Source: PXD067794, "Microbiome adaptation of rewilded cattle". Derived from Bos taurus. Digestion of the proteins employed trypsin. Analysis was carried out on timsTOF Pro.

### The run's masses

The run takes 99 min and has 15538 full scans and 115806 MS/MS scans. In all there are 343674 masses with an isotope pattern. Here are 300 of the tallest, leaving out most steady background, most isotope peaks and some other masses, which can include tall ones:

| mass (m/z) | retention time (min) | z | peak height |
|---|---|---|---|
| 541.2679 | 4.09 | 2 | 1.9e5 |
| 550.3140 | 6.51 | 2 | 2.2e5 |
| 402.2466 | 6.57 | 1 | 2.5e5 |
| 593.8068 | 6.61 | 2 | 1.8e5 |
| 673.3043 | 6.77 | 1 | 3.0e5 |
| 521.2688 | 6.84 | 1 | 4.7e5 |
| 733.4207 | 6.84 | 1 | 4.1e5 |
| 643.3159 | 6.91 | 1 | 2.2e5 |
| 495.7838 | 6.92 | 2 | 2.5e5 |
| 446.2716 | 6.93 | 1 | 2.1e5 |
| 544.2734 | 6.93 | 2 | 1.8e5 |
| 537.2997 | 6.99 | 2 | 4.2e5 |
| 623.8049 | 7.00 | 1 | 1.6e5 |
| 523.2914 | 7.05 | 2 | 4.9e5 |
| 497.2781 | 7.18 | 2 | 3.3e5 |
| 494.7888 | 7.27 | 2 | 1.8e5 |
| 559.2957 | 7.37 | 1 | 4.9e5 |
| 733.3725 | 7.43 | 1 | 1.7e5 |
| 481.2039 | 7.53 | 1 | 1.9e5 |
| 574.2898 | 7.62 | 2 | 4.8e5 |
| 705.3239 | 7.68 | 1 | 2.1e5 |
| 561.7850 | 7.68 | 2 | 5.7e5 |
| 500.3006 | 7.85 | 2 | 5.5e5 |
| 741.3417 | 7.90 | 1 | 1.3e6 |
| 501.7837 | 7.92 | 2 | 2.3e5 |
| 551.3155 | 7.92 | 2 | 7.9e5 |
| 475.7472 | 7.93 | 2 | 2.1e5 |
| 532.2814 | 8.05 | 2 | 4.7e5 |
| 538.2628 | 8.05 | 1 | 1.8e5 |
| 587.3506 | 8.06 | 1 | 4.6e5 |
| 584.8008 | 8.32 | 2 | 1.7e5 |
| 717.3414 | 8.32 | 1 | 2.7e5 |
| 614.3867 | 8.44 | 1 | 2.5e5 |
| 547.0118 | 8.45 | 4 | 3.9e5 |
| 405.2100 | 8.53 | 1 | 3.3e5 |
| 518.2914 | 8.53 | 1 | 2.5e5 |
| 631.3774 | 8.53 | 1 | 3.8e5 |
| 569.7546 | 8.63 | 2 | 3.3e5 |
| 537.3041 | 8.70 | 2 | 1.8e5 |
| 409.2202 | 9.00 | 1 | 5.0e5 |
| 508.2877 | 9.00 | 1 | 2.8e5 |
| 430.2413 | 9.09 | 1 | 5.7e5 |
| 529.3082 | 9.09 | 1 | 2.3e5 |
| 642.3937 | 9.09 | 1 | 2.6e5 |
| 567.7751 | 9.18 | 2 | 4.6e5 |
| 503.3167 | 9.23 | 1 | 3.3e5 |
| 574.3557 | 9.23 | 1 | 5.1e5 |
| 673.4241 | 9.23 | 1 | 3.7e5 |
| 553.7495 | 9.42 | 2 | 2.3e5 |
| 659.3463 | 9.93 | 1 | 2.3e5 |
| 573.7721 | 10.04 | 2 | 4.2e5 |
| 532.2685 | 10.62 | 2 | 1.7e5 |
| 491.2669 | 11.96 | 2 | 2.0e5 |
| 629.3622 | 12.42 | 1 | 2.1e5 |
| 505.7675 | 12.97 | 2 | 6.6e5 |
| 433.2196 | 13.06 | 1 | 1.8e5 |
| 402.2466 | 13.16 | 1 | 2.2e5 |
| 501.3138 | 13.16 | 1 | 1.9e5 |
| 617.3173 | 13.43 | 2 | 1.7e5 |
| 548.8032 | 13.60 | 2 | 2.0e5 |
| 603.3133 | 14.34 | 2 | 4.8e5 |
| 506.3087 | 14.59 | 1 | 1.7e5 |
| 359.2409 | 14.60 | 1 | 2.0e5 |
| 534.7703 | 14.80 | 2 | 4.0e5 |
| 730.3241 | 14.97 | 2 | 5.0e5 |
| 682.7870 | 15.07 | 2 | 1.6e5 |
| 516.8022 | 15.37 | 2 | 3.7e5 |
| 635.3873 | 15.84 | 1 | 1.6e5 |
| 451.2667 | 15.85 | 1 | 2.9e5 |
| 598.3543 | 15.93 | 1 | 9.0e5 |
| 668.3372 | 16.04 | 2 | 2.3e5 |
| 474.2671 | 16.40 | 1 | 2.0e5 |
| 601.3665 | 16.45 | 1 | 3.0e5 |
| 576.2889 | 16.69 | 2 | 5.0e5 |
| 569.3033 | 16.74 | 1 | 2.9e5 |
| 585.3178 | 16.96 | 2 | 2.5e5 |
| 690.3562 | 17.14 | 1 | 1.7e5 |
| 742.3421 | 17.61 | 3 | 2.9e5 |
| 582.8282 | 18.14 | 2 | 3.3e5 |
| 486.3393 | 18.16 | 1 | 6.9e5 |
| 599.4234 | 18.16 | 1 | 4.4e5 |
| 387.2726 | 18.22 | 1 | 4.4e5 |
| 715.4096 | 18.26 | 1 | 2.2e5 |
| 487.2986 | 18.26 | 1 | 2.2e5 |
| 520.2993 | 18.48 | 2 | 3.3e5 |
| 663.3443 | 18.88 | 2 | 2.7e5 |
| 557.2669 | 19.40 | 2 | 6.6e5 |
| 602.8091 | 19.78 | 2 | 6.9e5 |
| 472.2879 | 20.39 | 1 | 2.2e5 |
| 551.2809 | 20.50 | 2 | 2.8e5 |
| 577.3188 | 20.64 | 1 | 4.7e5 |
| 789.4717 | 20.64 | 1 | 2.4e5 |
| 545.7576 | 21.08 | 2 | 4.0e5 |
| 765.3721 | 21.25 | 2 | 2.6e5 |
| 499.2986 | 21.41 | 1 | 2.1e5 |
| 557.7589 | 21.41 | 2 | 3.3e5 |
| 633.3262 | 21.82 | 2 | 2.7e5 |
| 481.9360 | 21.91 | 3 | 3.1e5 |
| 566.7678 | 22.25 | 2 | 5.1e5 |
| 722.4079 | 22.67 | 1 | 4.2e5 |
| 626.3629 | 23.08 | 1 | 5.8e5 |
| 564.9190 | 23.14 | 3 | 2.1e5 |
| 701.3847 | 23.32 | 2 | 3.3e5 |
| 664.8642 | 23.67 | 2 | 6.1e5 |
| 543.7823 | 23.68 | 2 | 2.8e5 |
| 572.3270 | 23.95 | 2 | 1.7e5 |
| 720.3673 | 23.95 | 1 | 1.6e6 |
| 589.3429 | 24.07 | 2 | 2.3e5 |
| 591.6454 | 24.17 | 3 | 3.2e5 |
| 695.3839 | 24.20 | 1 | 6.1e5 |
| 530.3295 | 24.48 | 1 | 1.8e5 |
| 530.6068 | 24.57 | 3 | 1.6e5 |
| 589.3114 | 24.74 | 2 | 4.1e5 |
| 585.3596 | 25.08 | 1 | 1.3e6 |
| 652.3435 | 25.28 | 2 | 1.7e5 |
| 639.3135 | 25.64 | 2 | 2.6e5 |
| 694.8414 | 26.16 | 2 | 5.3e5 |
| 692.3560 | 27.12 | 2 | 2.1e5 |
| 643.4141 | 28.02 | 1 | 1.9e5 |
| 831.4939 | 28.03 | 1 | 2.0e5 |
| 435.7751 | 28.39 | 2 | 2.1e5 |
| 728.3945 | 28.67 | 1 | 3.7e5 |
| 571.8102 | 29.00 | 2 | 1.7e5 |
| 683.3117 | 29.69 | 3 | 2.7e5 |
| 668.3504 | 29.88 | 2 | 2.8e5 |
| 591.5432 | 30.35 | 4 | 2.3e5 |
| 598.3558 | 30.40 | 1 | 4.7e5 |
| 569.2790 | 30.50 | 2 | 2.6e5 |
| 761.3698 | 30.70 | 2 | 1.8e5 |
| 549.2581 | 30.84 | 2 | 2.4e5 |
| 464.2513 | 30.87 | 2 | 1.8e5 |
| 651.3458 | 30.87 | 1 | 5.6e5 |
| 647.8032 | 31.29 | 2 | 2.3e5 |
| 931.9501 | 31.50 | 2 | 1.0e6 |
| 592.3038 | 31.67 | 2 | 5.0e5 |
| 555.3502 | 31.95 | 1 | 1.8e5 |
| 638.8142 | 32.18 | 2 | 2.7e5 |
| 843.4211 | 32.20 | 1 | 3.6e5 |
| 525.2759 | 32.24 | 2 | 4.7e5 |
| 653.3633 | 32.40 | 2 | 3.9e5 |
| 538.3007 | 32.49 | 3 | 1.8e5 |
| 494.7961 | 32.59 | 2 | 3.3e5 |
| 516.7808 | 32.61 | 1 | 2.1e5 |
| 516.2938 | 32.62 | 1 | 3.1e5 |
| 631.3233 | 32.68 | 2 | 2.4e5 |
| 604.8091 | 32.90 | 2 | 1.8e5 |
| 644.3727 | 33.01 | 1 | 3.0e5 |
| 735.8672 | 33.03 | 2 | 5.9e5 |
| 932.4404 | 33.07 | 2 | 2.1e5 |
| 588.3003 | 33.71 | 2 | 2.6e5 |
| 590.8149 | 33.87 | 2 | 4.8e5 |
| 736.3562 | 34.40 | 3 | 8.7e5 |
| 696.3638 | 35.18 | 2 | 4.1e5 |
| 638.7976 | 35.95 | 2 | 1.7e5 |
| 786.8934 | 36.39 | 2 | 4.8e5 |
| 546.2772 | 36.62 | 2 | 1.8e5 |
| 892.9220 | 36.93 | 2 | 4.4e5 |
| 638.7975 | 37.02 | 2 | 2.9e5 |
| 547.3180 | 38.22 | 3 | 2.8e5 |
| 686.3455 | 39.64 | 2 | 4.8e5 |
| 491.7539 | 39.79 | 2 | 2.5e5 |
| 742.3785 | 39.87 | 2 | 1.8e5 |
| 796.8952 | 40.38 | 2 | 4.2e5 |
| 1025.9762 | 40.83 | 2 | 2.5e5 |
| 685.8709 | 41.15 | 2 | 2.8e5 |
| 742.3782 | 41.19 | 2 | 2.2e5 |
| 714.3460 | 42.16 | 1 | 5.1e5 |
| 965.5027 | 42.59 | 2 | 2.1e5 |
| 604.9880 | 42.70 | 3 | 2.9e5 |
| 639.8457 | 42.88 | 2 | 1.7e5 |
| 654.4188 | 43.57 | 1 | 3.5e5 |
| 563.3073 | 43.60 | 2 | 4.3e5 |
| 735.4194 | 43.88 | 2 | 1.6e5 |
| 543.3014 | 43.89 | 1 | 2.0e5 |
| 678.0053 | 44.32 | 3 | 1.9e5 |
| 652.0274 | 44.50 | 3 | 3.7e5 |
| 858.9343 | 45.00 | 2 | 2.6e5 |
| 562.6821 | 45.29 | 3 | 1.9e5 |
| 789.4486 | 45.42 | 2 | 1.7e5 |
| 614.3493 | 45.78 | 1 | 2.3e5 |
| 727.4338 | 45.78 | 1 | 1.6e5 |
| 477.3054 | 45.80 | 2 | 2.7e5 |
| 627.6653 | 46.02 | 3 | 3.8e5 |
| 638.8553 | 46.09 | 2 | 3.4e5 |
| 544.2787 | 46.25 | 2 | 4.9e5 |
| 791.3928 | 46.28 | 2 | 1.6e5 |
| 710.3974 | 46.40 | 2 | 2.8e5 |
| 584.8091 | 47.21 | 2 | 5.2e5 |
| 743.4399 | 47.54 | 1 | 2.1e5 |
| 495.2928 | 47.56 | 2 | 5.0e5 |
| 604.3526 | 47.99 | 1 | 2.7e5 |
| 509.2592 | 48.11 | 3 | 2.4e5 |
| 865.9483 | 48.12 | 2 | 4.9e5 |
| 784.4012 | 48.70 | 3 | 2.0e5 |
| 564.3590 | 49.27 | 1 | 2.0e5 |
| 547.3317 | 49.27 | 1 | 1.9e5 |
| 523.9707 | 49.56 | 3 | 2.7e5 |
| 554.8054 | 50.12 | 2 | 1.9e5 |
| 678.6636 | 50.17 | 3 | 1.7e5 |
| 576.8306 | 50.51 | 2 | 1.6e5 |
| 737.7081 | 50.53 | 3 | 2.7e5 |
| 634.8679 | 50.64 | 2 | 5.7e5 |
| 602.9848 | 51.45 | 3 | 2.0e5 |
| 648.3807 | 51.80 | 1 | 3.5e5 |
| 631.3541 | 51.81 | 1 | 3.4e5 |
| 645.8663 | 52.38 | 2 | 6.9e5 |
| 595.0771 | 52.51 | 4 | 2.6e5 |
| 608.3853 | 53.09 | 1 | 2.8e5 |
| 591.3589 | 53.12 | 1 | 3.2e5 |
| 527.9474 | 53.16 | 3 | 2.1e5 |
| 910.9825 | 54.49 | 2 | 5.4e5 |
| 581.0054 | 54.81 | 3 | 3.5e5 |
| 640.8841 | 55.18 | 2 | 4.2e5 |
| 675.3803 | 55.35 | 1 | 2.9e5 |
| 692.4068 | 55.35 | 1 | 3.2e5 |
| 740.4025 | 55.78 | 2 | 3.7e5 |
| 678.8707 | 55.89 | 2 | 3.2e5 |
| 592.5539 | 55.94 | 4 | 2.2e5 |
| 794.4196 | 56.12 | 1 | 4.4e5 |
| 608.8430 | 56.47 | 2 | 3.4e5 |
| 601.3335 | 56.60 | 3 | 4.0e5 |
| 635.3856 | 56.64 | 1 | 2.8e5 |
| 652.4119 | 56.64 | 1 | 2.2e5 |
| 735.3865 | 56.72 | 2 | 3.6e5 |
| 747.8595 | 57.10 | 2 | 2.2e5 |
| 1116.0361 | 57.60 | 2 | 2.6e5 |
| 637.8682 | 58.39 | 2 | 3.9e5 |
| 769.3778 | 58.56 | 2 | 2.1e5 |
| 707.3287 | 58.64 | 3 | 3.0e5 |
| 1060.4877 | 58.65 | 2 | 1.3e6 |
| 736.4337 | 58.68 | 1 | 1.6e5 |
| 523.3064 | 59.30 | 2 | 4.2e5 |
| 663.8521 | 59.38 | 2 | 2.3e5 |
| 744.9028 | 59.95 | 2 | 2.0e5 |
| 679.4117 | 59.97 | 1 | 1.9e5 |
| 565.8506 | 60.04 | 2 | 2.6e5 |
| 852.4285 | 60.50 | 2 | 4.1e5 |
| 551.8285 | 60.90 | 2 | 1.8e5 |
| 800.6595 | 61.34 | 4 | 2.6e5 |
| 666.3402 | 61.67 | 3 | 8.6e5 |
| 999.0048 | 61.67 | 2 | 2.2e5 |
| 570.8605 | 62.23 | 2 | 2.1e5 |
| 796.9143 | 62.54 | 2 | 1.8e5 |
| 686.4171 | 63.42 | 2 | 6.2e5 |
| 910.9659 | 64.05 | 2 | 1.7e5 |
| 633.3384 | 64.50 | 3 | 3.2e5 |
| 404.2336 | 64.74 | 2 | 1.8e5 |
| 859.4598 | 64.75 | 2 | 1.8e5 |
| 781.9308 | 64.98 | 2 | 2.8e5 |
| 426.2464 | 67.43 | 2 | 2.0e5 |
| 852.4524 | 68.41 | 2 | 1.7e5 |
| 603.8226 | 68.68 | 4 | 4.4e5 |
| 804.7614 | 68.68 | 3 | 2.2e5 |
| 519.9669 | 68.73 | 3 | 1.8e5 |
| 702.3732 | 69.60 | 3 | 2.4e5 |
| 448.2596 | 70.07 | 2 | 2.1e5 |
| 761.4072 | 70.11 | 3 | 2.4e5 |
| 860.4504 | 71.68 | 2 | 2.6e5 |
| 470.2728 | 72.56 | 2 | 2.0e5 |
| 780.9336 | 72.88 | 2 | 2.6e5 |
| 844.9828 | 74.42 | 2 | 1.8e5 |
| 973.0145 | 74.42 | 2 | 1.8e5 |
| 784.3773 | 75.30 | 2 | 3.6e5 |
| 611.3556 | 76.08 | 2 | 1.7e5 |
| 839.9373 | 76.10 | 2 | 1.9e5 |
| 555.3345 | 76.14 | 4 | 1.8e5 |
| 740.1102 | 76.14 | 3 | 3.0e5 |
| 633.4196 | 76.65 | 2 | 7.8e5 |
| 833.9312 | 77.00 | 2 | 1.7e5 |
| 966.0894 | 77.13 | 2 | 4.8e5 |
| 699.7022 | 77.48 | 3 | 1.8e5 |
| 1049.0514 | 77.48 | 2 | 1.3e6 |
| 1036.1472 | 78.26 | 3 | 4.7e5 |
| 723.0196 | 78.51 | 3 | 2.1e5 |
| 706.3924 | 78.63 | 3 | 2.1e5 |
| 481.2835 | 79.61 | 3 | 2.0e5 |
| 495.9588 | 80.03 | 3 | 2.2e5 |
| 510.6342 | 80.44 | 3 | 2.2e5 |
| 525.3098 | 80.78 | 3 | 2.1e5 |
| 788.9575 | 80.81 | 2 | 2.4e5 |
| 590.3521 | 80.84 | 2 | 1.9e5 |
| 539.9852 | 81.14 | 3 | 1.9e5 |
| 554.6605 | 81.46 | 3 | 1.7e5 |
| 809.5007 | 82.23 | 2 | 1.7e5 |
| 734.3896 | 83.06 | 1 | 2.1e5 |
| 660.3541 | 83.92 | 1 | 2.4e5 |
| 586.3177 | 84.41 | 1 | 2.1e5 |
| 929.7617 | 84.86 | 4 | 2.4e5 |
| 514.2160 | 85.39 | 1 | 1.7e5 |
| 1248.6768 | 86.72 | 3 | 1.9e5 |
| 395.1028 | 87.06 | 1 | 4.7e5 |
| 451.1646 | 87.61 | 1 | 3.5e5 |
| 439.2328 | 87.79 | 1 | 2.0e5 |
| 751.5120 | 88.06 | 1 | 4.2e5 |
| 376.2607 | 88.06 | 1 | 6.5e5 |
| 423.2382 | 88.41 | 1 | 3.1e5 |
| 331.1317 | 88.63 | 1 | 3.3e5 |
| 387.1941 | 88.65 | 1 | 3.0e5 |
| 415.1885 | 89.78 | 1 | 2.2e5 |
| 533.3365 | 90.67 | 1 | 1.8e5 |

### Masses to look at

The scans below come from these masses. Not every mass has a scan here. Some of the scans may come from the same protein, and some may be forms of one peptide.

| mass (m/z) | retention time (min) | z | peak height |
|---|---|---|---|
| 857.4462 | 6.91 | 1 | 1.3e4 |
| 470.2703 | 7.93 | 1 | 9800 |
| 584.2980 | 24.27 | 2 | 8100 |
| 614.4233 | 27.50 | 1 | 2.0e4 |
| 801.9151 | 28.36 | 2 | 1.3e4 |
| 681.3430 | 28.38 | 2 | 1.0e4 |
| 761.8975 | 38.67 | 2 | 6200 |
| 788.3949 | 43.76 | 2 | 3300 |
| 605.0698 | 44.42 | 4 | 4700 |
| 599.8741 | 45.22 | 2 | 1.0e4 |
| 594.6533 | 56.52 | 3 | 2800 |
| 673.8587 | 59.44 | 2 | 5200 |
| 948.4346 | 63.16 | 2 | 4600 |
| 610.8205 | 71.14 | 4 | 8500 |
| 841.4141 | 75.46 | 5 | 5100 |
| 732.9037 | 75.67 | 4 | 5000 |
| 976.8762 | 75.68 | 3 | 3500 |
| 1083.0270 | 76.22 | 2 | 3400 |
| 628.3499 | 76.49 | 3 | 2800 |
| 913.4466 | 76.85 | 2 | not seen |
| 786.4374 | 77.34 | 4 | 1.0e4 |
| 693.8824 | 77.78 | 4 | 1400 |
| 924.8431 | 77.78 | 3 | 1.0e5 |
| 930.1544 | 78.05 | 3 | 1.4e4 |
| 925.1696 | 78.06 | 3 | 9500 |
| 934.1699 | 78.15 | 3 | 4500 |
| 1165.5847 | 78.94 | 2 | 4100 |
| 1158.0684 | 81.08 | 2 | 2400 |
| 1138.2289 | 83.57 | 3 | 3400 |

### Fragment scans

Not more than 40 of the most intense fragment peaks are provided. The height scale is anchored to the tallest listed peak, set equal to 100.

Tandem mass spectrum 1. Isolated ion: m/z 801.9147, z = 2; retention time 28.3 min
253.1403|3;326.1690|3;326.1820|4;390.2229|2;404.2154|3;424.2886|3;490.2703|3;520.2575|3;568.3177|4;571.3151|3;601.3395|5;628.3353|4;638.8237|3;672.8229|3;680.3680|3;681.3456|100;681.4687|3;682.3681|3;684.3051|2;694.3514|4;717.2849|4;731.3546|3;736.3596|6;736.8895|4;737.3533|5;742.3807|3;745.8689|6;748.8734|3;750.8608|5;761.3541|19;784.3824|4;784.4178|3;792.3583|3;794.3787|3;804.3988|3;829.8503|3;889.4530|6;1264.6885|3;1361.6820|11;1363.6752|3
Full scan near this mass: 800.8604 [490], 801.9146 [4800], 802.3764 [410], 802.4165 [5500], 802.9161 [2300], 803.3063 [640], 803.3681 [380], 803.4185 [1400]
Assignment: LQPLDFKGNAEQSR [60%]
Identified fragments: 326.1690 -> int(PLD); 672.8229 -> y12-NH3++; 681.3456 -> y12++; 736.3596 -> y13-H2O++; 761.3541 -> y7; 889.4530 -> y8; 1361.6820 -> y12

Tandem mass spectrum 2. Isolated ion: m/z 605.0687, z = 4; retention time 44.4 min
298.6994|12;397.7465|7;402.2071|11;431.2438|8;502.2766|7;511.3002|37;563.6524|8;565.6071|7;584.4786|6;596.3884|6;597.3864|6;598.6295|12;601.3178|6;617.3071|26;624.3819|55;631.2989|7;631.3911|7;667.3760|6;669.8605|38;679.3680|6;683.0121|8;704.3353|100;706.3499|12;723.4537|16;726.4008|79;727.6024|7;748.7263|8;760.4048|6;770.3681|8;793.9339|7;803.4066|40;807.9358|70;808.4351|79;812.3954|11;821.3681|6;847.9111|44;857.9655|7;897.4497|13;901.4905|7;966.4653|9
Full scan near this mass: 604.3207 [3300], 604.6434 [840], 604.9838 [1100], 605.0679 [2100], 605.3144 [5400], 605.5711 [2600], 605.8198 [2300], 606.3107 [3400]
Assignment: SRLPGIVAEGRSDLYVSDAFHK [99%]
Identified fragments: 397.7465 -> b8++; 402.2071 -> y7++; 431.2438 -> y3; 502.2766 -> y4; 511.3002 -> b5; 565.6071 -> y15+++; 596.3884 -> a6; 598.6295 -> y16+++; 617.3071 -> y5; 624.3819 -> b6; 669.8605 -> b13++; 704.3353 -> y6; 723.4537 -> b7; 726.4008 -> b14++; 803.4066 -> y7; 807.9358 -> b15++; 808.4351 -> b15++ isotope; 812.3954 -> y14++; 847.9111 -> y15++; 897.4497 -> y16++; 966.4653 -> y8

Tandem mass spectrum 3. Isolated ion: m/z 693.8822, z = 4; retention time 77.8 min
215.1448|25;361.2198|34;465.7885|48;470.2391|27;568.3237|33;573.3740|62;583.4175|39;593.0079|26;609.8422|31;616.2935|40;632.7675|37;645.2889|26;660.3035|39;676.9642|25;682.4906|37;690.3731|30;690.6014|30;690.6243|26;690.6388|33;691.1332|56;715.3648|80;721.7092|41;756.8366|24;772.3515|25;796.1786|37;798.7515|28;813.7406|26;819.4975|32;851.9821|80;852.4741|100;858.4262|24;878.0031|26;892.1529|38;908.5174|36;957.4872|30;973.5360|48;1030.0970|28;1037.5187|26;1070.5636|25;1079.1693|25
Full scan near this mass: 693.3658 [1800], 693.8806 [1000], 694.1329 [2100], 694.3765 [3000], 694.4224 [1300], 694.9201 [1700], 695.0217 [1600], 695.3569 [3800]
Assignment: VAESTQVLELPFKGDDITM[Oxidation]VLILPK [90%]
Identified fragments: 465.7885 -> y8++; 568.3237 -> y15+++; 583.4175 -> y5; 616.2935 -> b6; 660.3035 -> int(PFKGDD); 682.4906 -> y6; 715.3648 -> b7; 851.9821 -> y15++; 908.5174 -> y16++; 957.4872 -> b9; 1037.5187 -> b19-NH3++; 1070.5636 -> b10

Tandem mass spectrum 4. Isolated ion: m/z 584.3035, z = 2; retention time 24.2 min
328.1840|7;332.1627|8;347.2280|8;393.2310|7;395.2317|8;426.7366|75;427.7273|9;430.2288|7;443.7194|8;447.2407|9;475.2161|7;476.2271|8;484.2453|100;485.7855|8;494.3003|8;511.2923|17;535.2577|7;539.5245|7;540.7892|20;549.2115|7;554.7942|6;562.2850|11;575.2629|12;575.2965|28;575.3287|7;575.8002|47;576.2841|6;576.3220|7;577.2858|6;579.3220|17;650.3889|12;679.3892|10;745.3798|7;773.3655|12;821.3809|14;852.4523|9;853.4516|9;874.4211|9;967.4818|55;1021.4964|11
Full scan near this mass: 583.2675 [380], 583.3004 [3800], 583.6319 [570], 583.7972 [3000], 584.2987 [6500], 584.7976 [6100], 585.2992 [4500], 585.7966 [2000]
Assignment: SLN[Deamidated]SDRVTFK [98%]
Identified fragments: 395.2317 -> y3; 426.7366 -> y7++; 484.2453 -> y8++; 494.3003 -> y4; 540.7892 -> y9++; 575.2965 -> p-H2O++; 575.8002 -> p-NH3++; 650.3889 -> y5; 745.3798 -> a7; 773.3655 -> b7; 852.4523 -> y7; 853.4516 -> y7 isotope; 874.4211 -> b8; 967.4818 -> y8; 1021.4964 -> b9

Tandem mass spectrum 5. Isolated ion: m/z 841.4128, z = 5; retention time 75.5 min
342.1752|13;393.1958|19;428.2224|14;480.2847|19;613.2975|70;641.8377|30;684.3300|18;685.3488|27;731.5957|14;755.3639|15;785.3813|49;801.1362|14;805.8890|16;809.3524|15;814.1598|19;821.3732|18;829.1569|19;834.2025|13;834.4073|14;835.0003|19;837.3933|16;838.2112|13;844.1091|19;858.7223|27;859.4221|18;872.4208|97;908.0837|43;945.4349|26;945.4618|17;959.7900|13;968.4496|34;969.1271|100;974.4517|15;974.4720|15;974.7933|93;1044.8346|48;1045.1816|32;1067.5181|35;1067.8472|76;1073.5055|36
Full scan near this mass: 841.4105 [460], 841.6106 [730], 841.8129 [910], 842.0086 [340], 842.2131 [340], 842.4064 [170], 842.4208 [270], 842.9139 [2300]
Assignment: ANSHFATAFYQHLADSKNNNDNIFLSPLSISTAFAM[Oxidation]TK [60%]
Identified fragments: 393.1958 -> y7++; 613.2975 -> y5; 641.8377 -> y12++; 684.3300 -> y6; 685.3488 -> y13++; 785.3813 -> y7; 858.7223 -> b23+++; 872.4208 -> y8; 945.4349 -> b25+++; 945.4618 -> b17++; 974.4517 -> b26+++; 1073.5055 -> b29+++

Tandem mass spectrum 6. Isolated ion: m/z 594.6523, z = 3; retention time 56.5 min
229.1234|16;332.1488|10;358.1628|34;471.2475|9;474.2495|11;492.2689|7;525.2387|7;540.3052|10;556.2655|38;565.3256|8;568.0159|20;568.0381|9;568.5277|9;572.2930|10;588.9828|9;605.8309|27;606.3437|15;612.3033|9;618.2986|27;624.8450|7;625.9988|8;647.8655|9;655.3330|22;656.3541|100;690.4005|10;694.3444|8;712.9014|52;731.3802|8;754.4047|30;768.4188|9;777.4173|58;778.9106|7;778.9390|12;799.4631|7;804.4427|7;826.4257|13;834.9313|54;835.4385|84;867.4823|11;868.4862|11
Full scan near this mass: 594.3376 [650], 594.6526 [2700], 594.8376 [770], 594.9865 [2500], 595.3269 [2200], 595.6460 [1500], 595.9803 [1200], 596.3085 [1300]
Assignment: LDELTETLLVVHM[Oxidation]PR [90%]
Identified fragments: 358.1628 -> b3; 471.2475 -> b4; 492.2689 -> y4-CH4SO; 556.2655 -> y4; 572.2930 -> b5; 588.9828 -> p-NH3+++; 605.8309 -> y10++; 655.3330 -> y5; 656.3541 -> y11++; 690.4005 -> y6-CH4SO; 712.9014 -> y12++; 754.4047 -> y6; 768.4188 -> y13-H2O++; 777.4173 -> y13++; 826.4257 -> y14-NH3++; 834.9313 -> y14++; 835.4385 -> y14++ isotope; 867.4823 -> y7; 868.4862 -> y7 isotope

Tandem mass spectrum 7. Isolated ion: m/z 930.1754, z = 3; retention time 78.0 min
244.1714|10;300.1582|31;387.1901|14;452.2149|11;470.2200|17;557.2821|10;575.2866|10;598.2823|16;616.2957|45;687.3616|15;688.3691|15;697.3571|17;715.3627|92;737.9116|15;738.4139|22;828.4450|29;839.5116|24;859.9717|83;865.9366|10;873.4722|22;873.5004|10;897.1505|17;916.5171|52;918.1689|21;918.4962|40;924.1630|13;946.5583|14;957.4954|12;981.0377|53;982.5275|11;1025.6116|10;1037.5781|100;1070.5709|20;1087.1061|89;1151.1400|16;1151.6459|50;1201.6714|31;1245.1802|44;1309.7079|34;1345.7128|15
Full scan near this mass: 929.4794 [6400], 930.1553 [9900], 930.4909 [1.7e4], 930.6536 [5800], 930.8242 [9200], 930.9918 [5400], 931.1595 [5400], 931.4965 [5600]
Assignment: VAESTQVLELPFKGDDITM[Dioxidation]VLILPK [40%]
Identified fragments: 300.1582 -> b3; 387.1901 -> b4; 470.2200 -> b5-H2O; 598.2823 -> b6-H2O; 616.2957 -> b6; 697.3571 -> b7-H2O; 715.3627 -> b7; 737.9116 -> y13++; 738.4139 -> y13++ isotope; 828.4450 -> b8; 859.9717 -> y15++; 873.4722 -> y23+++; 897.1505 -> y24+++; 916.5171 -> y16++; 924.1630 -> p-H2O+++; 946.5583 -> y8; 957.4954 -> b9; 981.0377 -> y17++; 1037.5781 -> y18++; 1070.5709 -> b10; 1087.1061 -> y19++; 1151.1400 -> y20++; 1201.6714 -> y21++; 1245.1802 -> y22++; 1309.7079 -> y23++

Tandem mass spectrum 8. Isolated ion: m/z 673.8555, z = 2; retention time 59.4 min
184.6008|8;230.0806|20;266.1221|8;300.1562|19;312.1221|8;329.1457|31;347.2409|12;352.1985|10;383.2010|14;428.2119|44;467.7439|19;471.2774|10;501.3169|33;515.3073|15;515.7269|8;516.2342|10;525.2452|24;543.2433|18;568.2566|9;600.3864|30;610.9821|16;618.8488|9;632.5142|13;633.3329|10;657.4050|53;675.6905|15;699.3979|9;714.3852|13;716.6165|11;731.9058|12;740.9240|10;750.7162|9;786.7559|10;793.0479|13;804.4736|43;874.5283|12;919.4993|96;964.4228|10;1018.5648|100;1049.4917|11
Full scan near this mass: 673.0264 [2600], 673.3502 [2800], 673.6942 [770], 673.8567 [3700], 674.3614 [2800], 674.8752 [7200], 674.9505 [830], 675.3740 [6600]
Assignment: NDVVDFGVNLVR [99%]
Identified fragments: 230.0806 -> b2; 312.1221 -> b3-NH3; 329.1457 -> b3; 428.2119 -> b4; 501.3169 -> y4; 543.2433 -> b5; 600.3864 -> y5; 657.4050 -> y6; 804.4736 -> y7; 919.4993 -> y8; 1018.5648 -> y9

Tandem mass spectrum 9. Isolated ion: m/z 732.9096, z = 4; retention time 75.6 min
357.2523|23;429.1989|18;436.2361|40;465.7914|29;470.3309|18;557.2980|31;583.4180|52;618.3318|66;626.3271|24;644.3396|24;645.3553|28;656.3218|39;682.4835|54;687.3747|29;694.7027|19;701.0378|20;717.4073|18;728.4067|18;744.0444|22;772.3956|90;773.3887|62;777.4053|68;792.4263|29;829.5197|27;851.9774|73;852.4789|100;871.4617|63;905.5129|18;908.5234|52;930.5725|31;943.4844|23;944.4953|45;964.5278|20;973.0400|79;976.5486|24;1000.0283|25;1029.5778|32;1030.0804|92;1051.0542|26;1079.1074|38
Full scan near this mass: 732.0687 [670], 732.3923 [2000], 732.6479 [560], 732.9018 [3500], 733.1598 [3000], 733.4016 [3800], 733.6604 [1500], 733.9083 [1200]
Relative to scan 3, this peptide measures about 156.11 Da heavier. The peaks in common include scan 3's y5, y6, y8++, y15++ and y16++. Moved by the same mass: scan 3's b6 to 772.3956 (b7 here), b7 to 871.4617 (b8 here).
Assignment: RVAESTQVLELPFKGDDITM[Oxidation]VLILPK [99%]
Identified fragments: 357.2523 -> y3; 436.2361 -> b8++; 465.7914 -> y8++; 470.3309 -> y4; 557.2980 -> b10++; 583.4180 -> y5; 626.3271 -> b6-H2O; 644.3396 -> b6; 682.4835 -> y6; 728.4067 -> p-H2O++++; 772.3956 -> b7; 829.5197 -> y7; 851.9774 -> y15++; 852.4789 -> y15++ isotope; 871.4617 -> b8; 908.5234 -> y16++; 930.5725 -> y8; 943.4844 -> b17++; 964.5278 -> y17-NH3++; 973.0400 -> y17++; 1000.0283 -> b18++; 1029.5778 -> y18++; 1079.1074 -> y19++

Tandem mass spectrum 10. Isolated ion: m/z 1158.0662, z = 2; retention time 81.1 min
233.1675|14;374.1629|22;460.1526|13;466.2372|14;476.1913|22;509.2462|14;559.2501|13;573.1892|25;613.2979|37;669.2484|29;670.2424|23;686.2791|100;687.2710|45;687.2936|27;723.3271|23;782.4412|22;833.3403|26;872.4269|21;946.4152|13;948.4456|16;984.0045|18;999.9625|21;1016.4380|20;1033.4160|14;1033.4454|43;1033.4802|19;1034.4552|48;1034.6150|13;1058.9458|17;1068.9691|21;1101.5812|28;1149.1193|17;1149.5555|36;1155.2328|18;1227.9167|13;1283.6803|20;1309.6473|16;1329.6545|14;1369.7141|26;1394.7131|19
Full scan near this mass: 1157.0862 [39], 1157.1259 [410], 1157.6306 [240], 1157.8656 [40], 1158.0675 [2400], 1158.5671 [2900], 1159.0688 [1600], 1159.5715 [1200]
Assignment: NN[Deamidated]NDNIFLSPLSISTAFAM[Oxidation]TK [40%]; else N[Deamidated]NNDNIFLSPLSISTAFAM[Oxidation]TK [25%]; else NNNDN[Deamidated]IFLSPLSISTAFAM[Oxidation]TK [15%]; else NNN[Deamidated]DNIFLSPLSISTAFAM[Oxidation]TK [10%]
Localization is not certain.
Identified fragments for the leading candidate: 466.2372 -> y4; 573.1892 -> b5; 613.2979 -> y5; 669.2484 -> b6-NH3; 686.2791 -> b6; 833.3403 -> b7; 872.4269 -> y8; 946.4152 -> b8; 1016.4380 -> b9-NH3; 1033.4454 -> b9; 1034.4552 -> b9 isotope; 1149.5555 -> p-NH3++; 1369.7141 -> y13

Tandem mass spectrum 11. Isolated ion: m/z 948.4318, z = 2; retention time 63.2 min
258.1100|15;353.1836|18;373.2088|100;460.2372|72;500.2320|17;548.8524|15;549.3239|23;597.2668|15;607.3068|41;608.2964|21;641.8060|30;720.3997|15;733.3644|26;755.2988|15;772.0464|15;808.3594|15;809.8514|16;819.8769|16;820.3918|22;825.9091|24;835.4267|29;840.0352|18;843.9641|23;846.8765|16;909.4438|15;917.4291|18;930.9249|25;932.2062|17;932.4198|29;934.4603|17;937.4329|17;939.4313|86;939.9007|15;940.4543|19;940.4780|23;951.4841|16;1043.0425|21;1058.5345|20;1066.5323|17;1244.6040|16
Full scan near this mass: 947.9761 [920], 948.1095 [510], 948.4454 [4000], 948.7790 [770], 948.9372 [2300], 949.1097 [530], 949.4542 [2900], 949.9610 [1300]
Assignment: EQLQ[Deamidated]DM[Oxidation]GLEDLFSPEK [90%]
Identified fragments: 258.1100 -> b2; 353.1836 -> b3-H2O; 373.2088 -> y3; 460.2372 -> y4; 500.2320 -> b4; 607.3068 -> y5; 720.3997 -> y6; 819.8769 -> y14++; 835.4267 -> y7; 932.4198 -> b8; 939.4313 -> p-H2O++; 939.9007 -> p-NH3++

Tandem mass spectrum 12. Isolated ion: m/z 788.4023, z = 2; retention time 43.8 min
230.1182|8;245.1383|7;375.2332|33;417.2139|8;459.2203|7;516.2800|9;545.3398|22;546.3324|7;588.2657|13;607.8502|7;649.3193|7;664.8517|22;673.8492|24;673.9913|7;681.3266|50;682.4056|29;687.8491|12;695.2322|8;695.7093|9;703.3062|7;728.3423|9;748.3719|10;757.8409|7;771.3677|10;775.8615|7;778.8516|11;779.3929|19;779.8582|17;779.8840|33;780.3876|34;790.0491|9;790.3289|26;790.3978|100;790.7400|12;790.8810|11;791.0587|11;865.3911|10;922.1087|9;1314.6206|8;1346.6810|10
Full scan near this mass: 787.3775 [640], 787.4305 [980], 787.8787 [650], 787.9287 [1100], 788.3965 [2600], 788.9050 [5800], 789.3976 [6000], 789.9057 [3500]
Assignment: TQQTENSLEGLISR [65%]
Identified fragments: 375.2332 -> y3; 459.2203 -> b4; 545.3398 -> y5; 588.2657 -> b5; 664.8517 -> y12-H2O++; 673.8492 -> y12++; 779.3929 -> p-H2O++; 779.8840 -> p-NH3++; 780.3876 -> p-NH3++ isotope; 1346.6810 -> y12

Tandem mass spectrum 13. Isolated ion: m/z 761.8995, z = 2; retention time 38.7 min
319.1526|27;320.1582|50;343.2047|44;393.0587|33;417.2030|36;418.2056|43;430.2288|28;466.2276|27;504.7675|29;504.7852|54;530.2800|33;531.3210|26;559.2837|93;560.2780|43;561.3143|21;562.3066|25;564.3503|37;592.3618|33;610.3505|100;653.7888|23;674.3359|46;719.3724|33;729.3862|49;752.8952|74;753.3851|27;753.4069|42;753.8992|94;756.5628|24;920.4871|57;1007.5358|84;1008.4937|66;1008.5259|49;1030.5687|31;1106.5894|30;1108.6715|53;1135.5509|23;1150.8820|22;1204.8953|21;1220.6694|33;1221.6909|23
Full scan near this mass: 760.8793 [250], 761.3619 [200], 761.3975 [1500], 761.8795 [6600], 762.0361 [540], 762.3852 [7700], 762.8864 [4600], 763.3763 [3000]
Assignment: SSELVSANRLFGDK [90%]
Identified fragments: 417.2030 -> b4; 466.2276 -> y4; 561.3143 -> y5-H2O; 610.3505 -> y11++; 674.3359 -> b7; 752.8952 -> p-H2O++; 753.3851 -> p-NH3++; 920.4871 -> y8; 1007.5358 -> y9; 1106.5894 -> y10

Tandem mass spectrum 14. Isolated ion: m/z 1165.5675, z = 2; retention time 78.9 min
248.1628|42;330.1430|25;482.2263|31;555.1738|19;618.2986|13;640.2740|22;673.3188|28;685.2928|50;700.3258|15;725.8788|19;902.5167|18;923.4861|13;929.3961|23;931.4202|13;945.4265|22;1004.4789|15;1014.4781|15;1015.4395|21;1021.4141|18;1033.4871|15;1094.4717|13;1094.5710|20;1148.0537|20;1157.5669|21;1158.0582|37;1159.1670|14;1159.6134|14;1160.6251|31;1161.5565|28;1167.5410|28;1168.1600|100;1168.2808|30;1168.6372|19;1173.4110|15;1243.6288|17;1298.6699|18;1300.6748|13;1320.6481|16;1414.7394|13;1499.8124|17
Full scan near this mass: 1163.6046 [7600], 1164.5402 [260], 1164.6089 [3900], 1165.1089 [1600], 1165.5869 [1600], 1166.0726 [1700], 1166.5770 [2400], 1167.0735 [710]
Assignment: no peptide assigned

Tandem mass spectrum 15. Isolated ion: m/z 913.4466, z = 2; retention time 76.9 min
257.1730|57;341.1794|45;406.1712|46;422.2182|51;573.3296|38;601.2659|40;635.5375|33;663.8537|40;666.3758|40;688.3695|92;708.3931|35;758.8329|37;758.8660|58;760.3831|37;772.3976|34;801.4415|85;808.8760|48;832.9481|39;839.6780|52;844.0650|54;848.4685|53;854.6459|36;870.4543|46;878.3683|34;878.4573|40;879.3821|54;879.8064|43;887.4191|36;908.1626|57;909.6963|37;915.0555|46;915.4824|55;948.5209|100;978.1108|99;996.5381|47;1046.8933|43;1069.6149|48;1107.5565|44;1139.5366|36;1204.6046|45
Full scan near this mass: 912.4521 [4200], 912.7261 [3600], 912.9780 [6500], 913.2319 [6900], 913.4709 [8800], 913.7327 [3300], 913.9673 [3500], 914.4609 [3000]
Assignment: [Gln->pyro-Glu]-QVVSGM[Oxidation]NYFLDVELGR [90%]
Identified fragments: 573.3296 -> y5; 601.2659 -> b6; 688.3695 -> y6; 758.8660 -> y13++; 801.4415 -> y7; 878.3683 -> b8; 948.5209 -> y8

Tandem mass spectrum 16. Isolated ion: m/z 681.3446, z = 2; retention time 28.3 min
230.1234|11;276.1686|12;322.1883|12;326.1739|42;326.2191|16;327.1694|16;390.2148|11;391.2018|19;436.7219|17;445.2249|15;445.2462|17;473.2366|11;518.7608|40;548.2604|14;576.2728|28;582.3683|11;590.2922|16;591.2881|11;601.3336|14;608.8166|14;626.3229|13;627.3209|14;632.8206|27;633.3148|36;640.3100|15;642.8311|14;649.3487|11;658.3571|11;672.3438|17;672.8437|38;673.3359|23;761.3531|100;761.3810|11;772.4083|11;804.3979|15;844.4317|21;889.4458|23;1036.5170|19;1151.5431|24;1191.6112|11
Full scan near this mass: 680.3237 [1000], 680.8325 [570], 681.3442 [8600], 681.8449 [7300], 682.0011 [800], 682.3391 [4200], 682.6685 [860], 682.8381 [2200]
Assignment: PLDFKGNAEQSR [99%]
Identified fragments: 276.1686 -> int(FK); 326.1739 -> b3; 390.2148 -> y3; 436.7219 -> y8-NH3++; 445.2249 -> y8++; 445.2462 -> a4; 473.2366 -> b4; 518.7608 -> y9++; 576.2728 -> y10++; 590.2922 -> y5; 601.3336 -> b5; 632.8206 -> y11++; 658.3571 -> b6; 672.3438 -> p-H2O++; 672.8437 -> p-NH3++; 761.3531 -> y7; 772.4083 -> b7; 889.4458 -> y8; 1036.5170 -> y9; 1151.5431 -> y10

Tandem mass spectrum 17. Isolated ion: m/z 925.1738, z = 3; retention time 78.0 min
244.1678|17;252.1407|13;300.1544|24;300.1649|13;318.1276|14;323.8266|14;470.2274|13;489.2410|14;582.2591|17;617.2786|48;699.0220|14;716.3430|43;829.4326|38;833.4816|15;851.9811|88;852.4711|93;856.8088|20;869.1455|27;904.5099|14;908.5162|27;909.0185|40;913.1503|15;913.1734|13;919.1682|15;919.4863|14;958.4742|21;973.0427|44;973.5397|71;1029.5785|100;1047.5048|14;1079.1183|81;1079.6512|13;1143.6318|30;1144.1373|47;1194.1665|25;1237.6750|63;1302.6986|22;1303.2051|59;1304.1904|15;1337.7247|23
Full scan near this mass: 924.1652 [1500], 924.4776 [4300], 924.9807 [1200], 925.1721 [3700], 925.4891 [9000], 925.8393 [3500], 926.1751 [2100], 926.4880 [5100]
Compared with scan 3, this peptide measures about 1.00 Da heavier. Recurring here: that scan's y15++ and y16++. Shifted by that mass: scan 3's b6 to 617.2786, b9 to 958.4742.
Assignment: VAESTQ[Deamidated]VLELPFKGDDITM[Oxidation]VLILPK [85%]
Identified fragments: 244.1678 -> y2; 300.1544 -> b3; 318.1276 -> int(EST); 470.2274 -> b5-H2O; 617.2786 -> b6; 716.3430 -> b7; 829.4326 -> b8; 851.9811 -> y15++; 908.5162 -> y16++; 909.0185 -> y16++ isotope; 919.1682 -> p-H2O+++; 919.4863 -> p-NH3+++; 958.4742 -> b9; 973.0427 -> y17++; 973.5397 -> y17++ isotope; 1029.5785 -> y18++; 1079.1183 -> y19++; 1143.6318 -> y20++; 1144.1373 -> y20++ isotope; 1194.1665 -> y21++; 1237.6750 -> y22++; 1337.7247 -> y24++

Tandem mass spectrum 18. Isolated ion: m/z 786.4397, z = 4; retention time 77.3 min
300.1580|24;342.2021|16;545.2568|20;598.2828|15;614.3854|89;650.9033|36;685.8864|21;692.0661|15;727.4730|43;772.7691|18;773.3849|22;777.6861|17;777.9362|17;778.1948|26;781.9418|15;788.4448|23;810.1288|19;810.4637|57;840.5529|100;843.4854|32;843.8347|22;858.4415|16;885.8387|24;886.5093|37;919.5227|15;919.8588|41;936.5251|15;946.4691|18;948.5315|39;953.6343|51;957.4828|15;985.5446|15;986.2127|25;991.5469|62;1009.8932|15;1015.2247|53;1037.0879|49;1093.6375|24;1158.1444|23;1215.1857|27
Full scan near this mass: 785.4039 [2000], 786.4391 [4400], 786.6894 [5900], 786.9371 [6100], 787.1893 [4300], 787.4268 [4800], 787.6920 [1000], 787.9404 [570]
Against scan 3, the neutral mass is about 370.23 Da heavier. The peaks in common include that scan's b9. Shifted by that mass, divided by the ion's charge: scan 3's y5 to 953.6343 (y8 here), y8++ to 650.9033 (y11++ here), y15++ to 1037.0879 (y18++ here), y16++ to 1093.6375 (y19++ here).
Assignment: VAESTQVLELPFKGDDITM[Oxidation]VLILPKLEK [99%]
Identified fragments: 300.1580 -> b3; 342.2021 -> int(VLE); 598.2828 -> b6-H2O; 614.3854 -> y5; 650.9033 -> y11++; 727.4730 -> y6; 781.9418 -> p-H2O++++; 810.1288 -> y21+++; 840.5529 -> y7; 885.8387 -> y23+++; 919.5227 -> y24+++; 919.8588 -> y24+++ isotope; 948.5315 -> y25+++; 953.6343 -> y8; 957.4828 -> b9; 991.5469 -> y26+++; 1015.2247 -> y27+++; 1037.0879 -> y18++; 1093.6375 -> y19++; 1158.1444 -> y20++

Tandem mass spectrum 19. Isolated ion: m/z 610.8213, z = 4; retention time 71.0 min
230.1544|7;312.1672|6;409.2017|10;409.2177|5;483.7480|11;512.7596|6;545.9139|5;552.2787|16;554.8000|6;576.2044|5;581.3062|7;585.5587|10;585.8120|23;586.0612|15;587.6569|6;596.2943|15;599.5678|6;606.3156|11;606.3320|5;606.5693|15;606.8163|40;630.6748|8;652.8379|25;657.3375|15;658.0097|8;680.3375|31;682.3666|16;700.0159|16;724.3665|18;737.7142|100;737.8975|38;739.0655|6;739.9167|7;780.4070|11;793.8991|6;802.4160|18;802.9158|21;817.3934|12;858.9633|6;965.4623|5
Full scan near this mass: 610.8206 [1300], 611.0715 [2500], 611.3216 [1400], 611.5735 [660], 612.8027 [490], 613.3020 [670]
Assignment: no confident match

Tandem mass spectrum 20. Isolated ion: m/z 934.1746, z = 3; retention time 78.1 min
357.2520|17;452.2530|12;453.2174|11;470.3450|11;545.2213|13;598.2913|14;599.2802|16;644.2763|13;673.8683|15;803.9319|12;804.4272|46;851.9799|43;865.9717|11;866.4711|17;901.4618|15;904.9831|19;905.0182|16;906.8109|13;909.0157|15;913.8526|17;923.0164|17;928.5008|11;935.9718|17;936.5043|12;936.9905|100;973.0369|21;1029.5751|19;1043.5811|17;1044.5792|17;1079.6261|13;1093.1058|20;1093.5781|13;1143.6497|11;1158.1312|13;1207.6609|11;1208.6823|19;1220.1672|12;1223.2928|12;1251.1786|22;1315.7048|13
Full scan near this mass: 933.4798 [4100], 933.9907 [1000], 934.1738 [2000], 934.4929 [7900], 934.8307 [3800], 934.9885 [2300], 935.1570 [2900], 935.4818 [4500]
Assignment: not identified

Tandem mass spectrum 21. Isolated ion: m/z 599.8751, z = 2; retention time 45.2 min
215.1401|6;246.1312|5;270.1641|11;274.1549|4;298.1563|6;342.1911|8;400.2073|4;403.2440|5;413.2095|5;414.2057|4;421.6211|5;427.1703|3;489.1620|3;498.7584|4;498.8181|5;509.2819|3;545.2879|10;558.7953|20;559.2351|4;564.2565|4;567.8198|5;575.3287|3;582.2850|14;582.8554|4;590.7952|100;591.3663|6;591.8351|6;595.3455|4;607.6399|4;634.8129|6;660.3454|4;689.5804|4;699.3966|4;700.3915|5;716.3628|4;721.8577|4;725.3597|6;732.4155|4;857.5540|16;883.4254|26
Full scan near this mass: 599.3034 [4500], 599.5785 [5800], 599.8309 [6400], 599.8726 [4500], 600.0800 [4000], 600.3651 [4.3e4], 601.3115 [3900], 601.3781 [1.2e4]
Assignment: ANRPFLVLIR [35%]
Identified fragments: 342.1911 -> b3; 498.8181 -> y8-NH3++; 591.3663 -> p-NH3++; 699.3966 -> b6; 857.5540 -> y7

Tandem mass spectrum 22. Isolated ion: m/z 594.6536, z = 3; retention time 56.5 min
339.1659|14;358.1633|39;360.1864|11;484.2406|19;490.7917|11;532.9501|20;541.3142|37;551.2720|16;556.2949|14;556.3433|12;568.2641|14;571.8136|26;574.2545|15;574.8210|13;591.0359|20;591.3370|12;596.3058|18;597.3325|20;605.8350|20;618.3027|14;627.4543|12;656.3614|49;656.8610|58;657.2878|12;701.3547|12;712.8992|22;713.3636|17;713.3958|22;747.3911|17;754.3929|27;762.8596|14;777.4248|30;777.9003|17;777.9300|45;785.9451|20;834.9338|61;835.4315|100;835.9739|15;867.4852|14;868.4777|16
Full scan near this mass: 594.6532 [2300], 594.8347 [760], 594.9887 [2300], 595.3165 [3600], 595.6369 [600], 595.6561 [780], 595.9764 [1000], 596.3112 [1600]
The same precursor as scan 6 and at about the same time. The peaks in common include that scan's b3, y6, y7, y10++, y11++, y12++, y13++ and y14++.
Assignment: LDELTETLLVVHM[Oxidation]PR [95%]
Identified fragments: 358.1633 -> b3; 490.7917 -> y8++; 541.3142 -> y9++; 591.3370 -> y5-CH4SO; 597.3325 -> y10-NH3++; 605.8350 -> y10++; 656.3614 -> y11++; 656.8610 -> y11++ isotope; 712.8992 -> y12++; 713.3958 -> y12++ isotope; 754.3929 -> y6; 777.4248 -> y13++; 777.9300 -> y13++ isotope; 834.9338 -> y14++; 835.4315 -> y14++ isotope; 867.4852 -> y7

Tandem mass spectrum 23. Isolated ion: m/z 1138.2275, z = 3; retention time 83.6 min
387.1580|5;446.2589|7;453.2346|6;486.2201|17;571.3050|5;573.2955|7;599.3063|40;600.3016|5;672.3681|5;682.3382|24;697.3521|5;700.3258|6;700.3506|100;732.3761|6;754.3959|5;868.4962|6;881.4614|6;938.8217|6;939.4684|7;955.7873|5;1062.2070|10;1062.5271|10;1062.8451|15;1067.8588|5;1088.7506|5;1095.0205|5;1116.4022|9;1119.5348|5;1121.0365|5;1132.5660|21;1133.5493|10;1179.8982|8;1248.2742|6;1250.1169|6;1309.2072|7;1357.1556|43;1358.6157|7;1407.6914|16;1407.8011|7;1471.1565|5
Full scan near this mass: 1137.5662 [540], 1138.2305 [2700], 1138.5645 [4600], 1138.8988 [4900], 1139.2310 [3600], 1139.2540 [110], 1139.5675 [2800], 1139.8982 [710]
Assignment: VEQELTPDM[Dioxidation]LQEWLDELTETLLVVHM[Oxidation]PR [20%]; else VEQELTPDMLQEW[Dioxidation]LDELTETLLVVHM[Oxidation]PR [15%]
Localization is not certain.
Identified fragments for the leading candidate: 486.2201 -> b4; 571.3050 -> a5; 599.3063 -> b5; 682.3382 -> b6-H2O; 700.3506 -> b6; 754.3959 -> y6; 1132.5660 -> p-NH3+++; 1357.1556 -> y22++; 1407.6914 -> y23++

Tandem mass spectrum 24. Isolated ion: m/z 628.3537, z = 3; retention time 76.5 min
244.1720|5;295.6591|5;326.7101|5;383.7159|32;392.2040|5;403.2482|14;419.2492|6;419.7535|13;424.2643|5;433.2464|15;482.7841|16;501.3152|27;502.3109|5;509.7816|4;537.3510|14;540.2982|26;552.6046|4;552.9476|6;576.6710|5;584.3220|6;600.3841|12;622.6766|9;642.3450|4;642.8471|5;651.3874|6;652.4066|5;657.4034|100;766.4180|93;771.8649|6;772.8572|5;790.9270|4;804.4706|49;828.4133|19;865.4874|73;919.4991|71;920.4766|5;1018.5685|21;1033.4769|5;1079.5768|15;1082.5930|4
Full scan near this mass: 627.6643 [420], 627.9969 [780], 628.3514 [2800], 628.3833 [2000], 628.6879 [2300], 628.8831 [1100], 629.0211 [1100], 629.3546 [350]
Relative to scan 8, this peptide measures about 536.34 Da heavier. Shared peaks include scan 8's y4, y5, y6, y7, y8 and y9. Shifted by that mass: scan 8's b2 to 766.4180 (b7 here), b3 to 865.4874 (b8 here), b5 to 1079.5768 (b10 here).
Assignment: RPGLLNDVVDFGVNLVR [99%]
Identified fragments: 383.7159 -> b7++; 424.2643 -> b4; 433.2464 -> b8++; 482.7841 -> b9++; 501.3152 -> y4; 509.7816 -> y9++; 537.3510 -> b5; 540.2982 -> b10++; 600.3841 -> y5; 622.6766 -> p-NH3+++; 642.3450 -> b12++; 642.8471 -> b12++ isotope; 651.3874 -> b6; 657.4034 -> y6; 766.4180 -> b7; 804.4706 -> y7; 865.4874 -> b8; 919.4991 -> y8; 1018.5685 -> y9; 1079.5768 -> b10

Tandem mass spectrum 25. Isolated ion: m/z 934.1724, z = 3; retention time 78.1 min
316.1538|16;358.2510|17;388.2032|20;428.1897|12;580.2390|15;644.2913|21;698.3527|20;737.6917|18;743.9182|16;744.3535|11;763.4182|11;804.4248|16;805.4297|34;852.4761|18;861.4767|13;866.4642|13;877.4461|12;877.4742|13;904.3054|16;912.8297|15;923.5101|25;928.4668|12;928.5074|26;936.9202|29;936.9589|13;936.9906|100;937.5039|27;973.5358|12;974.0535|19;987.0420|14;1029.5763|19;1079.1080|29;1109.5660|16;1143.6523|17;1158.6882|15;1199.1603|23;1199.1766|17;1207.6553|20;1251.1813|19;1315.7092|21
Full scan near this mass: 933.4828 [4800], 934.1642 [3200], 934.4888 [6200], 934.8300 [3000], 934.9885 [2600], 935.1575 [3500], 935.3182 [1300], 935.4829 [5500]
Assignment: VAES[Formyl]TQVLELPFKGDDITM[Oxidation]VLILPK [20%]; else VAEST[Formyl]QVLELPFKGDDITM[Oxidation]VLILPK [20%]
Localization is not certain.
Identified fragments for the leading candidate: 644.2913 -> b6; 877.4742 -> y23+++; 928.5074 -> p-NH3+++; 1029.5763 -> y18++; 1079.1080 -> y19++; 1109.5660 -> b20++; 1158.6882 -> y10; 1251.1813 -> y22++; 1315.7092 -> y23++

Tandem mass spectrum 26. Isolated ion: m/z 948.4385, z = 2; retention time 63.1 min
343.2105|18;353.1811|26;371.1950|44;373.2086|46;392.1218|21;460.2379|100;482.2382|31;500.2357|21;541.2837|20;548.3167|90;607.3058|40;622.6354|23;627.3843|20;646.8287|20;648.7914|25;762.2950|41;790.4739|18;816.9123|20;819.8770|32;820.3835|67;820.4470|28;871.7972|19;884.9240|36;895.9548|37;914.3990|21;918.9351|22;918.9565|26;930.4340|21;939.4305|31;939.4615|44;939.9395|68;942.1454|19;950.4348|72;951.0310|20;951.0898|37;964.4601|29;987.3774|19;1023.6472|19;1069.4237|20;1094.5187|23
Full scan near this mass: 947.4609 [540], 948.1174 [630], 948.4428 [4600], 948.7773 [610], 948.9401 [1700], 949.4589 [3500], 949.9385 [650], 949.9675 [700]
The same precursor as scan 11 and at about the same time. Shared peaks include scan 11's b4, y3, y4, y5 and y14++.
Assignment: EQLQ[Deamidated]DM[Oxidation]GLEDLFSPEK [90%]; else EQLQDM[Oxidation]GLEDLFSPEK selected as M+1 [5%]
The 1 Da shift has two readings: isotope or deamidation.
Identified fragments for the leading candidate: 353.1811 -> b3-H2O; 371.1950 -> b3; 373.2086 -> y3; 460.2379 -> y4; 500.2357 -> b4; 607.3058 -> y5; 762.2950 -> b6; 819.8770 -> y14++; 914.3990 -> b8-H2O; 939.4305 -> p-H2O++; 939.9395 -> p-H2O++ isotope; 964.4601 -> y8

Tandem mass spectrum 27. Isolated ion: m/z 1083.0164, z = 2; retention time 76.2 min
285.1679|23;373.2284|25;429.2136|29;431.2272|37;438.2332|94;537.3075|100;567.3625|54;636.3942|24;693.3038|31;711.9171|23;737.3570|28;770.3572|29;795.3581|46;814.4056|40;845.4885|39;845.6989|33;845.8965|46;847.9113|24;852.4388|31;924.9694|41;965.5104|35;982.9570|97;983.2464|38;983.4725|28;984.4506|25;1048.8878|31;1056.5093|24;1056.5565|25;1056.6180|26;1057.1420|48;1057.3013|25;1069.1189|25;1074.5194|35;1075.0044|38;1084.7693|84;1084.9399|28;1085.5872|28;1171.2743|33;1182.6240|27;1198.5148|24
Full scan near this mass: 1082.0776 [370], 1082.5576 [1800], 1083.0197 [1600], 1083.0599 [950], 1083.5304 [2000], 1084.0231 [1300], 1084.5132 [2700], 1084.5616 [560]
Assignment: SITFN[Deamidated]ETYQDISEVVYGAK [60%]; else SITFNETYQ[Deamidated]DISEVVYGAK [15%]
Localization is not certain.
Identified fragments for the leading candidate: 431.2272 -> b4-H2O; 438.2332 -> y4; 537.3075 -> y5; 693.3038 -> b6; 852.4388 -> y8; 982.9570 -> y17++; 1074.5194 -> p-NH3++

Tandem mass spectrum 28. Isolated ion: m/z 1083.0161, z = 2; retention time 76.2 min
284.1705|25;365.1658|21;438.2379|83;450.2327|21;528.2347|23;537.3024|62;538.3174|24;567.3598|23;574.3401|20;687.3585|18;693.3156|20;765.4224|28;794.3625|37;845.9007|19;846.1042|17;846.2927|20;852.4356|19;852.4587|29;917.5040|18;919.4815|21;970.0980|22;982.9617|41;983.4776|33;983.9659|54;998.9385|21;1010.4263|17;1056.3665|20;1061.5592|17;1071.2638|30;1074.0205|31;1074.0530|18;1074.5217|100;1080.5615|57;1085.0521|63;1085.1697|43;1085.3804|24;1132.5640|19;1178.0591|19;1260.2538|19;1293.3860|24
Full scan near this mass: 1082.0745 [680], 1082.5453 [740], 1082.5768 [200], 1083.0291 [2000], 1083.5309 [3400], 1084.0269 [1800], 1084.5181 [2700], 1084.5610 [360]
Assignment: SITFN[Deamidated]ETYQDISEVVYGAK [70%]
Identified fragments: 438.2379 -> y4; 537.3024 -> y5; 693.3156 -> b6; 765.4224 -> y7; 794.3625 -> b7; 852.4356 -> y8; 982.9617 -> y17++; 1074.0205 -> p-H2O++; 1074.5217 -> p-NH3++; 1080.5615 -> y10

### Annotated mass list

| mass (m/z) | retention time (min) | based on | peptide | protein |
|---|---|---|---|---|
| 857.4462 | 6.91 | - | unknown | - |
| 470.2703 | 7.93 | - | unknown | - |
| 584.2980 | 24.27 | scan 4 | SLN[Deamidated]SDRVTFK | SERPINC1 |
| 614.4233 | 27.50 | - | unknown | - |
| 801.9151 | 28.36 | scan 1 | LQPLDFKGNAEQSR (uncertain) | SERPINC1, if the peptide is right |
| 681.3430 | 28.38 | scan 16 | PLDFKGNAEQSR | SERPINC1 |
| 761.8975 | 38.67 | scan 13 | SSELVSANRLFGDK | a variant or close relative of SERPINC1 |
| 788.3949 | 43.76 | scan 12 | TQQTENSLEGLISR (uncertain) | SPLUNC2A, if the peptide is right |
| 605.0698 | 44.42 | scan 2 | SRLPGIVAEGRSDLYVSDAFHK | SERPINC1 |
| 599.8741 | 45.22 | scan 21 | ANRPFLVLIR (only a guess) | a variant or close relative of SERPINC1, if the peptide is right |
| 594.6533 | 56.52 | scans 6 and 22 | LDELTETLLVVHM[Oxidation]PR | SERPINC1 |
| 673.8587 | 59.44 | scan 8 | NDVVDFGVNLVR | SPLUNC2A |
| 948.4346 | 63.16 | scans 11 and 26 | EQLQ[Deamidated]DM[Oxidation]GLEDLFSPEK | SERPINC1 |
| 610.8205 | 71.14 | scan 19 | unknown | - |
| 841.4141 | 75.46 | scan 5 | ANSHFATAFYQHLADSKNNNDNIFLSPLSISTAFAM[Oxidation]TK (uncertain) | SERPINC1, if the peptide is right |
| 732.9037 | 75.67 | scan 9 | RVAESTQVLELPFKGDDITM[Oxidation]VLILPK | SERPINC1 |
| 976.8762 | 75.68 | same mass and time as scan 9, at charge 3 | RVAESTQVLELPFKGDDITM[Oxidation]VLILPK | SERPINC1 |
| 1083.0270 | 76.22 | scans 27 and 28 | SITFN[Deamidated]ETYQDISEVVYGAK (uncertain) | SERPINC1, if the peptide is right |
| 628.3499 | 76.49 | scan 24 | RPGLLNDVVDFGVNLVR | SPLUNC2A |
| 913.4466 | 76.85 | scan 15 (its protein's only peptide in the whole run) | [Gln->pyro-Glu]-QVVSGM[Oxidation]NYFLDVELGR | CST3 (rests on one peptide) |
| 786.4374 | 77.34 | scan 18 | VAESTQVLELPFKGDDITM[Oxidation]VLILPKLEK | SERPINC1 |
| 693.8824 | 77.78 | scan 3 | VAESTQVLELPFKGDDITM[Oxidation]VLILPK | SERPINC1 |
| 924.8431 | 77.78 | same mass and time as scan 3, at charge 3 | VAESTQVLELPFKGDDITM[Oxidation]VLILPK | SERPINC1 |
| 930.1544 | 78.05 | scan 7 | VAESTQVLELPFKGDDITM[Dioxidation]VLILPK (only a guess) | SERPINC1, if the peptide is right |
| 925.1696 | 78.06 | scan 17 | VAESTQ[Deamidated]VLELPFKGDDITM[Oxidation]VLILPK | SERPINC1 |
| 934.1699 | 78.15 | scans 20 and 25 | VAES[Formyl]TQVLELPFKGDDITM[Oxidation]VLILPK (only a guess) | SERPINC1, if the peptide is right |
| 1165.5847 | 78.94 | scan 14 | unknown | - |
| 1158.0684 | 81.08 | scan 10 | NN[Deamidated]NDNIFLSPLSISTAFAM[Oxidation]TK (site uncertain) | SERPINC1 |
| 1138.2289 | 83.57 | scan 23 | VEQELTPDM[Dioxidation]LQEWLDELTETLLVVHM[Oxidation]PR (only a guess) | SERPINC1, if the peptide is right |

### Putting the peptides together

- Scans 2, 3, 4, 6, 9, 10, 11, 13, 16, 17, 18, 22 and 26: 10 peptides of Antithrombin-III (SERPINC1, P41361) or of its close relatives. Scans 1, 5, 7, 21, 23, 25, 27 and 28 may belong here too.
- Scans 8 and 24: 2 peptides of Short palate, lung and nasal epithelium carcinoma-associated protein 2A (SPLUNC2A, P79124). These scans cover residues 181-197 of its 239 residues. Scan 12 may belong here too.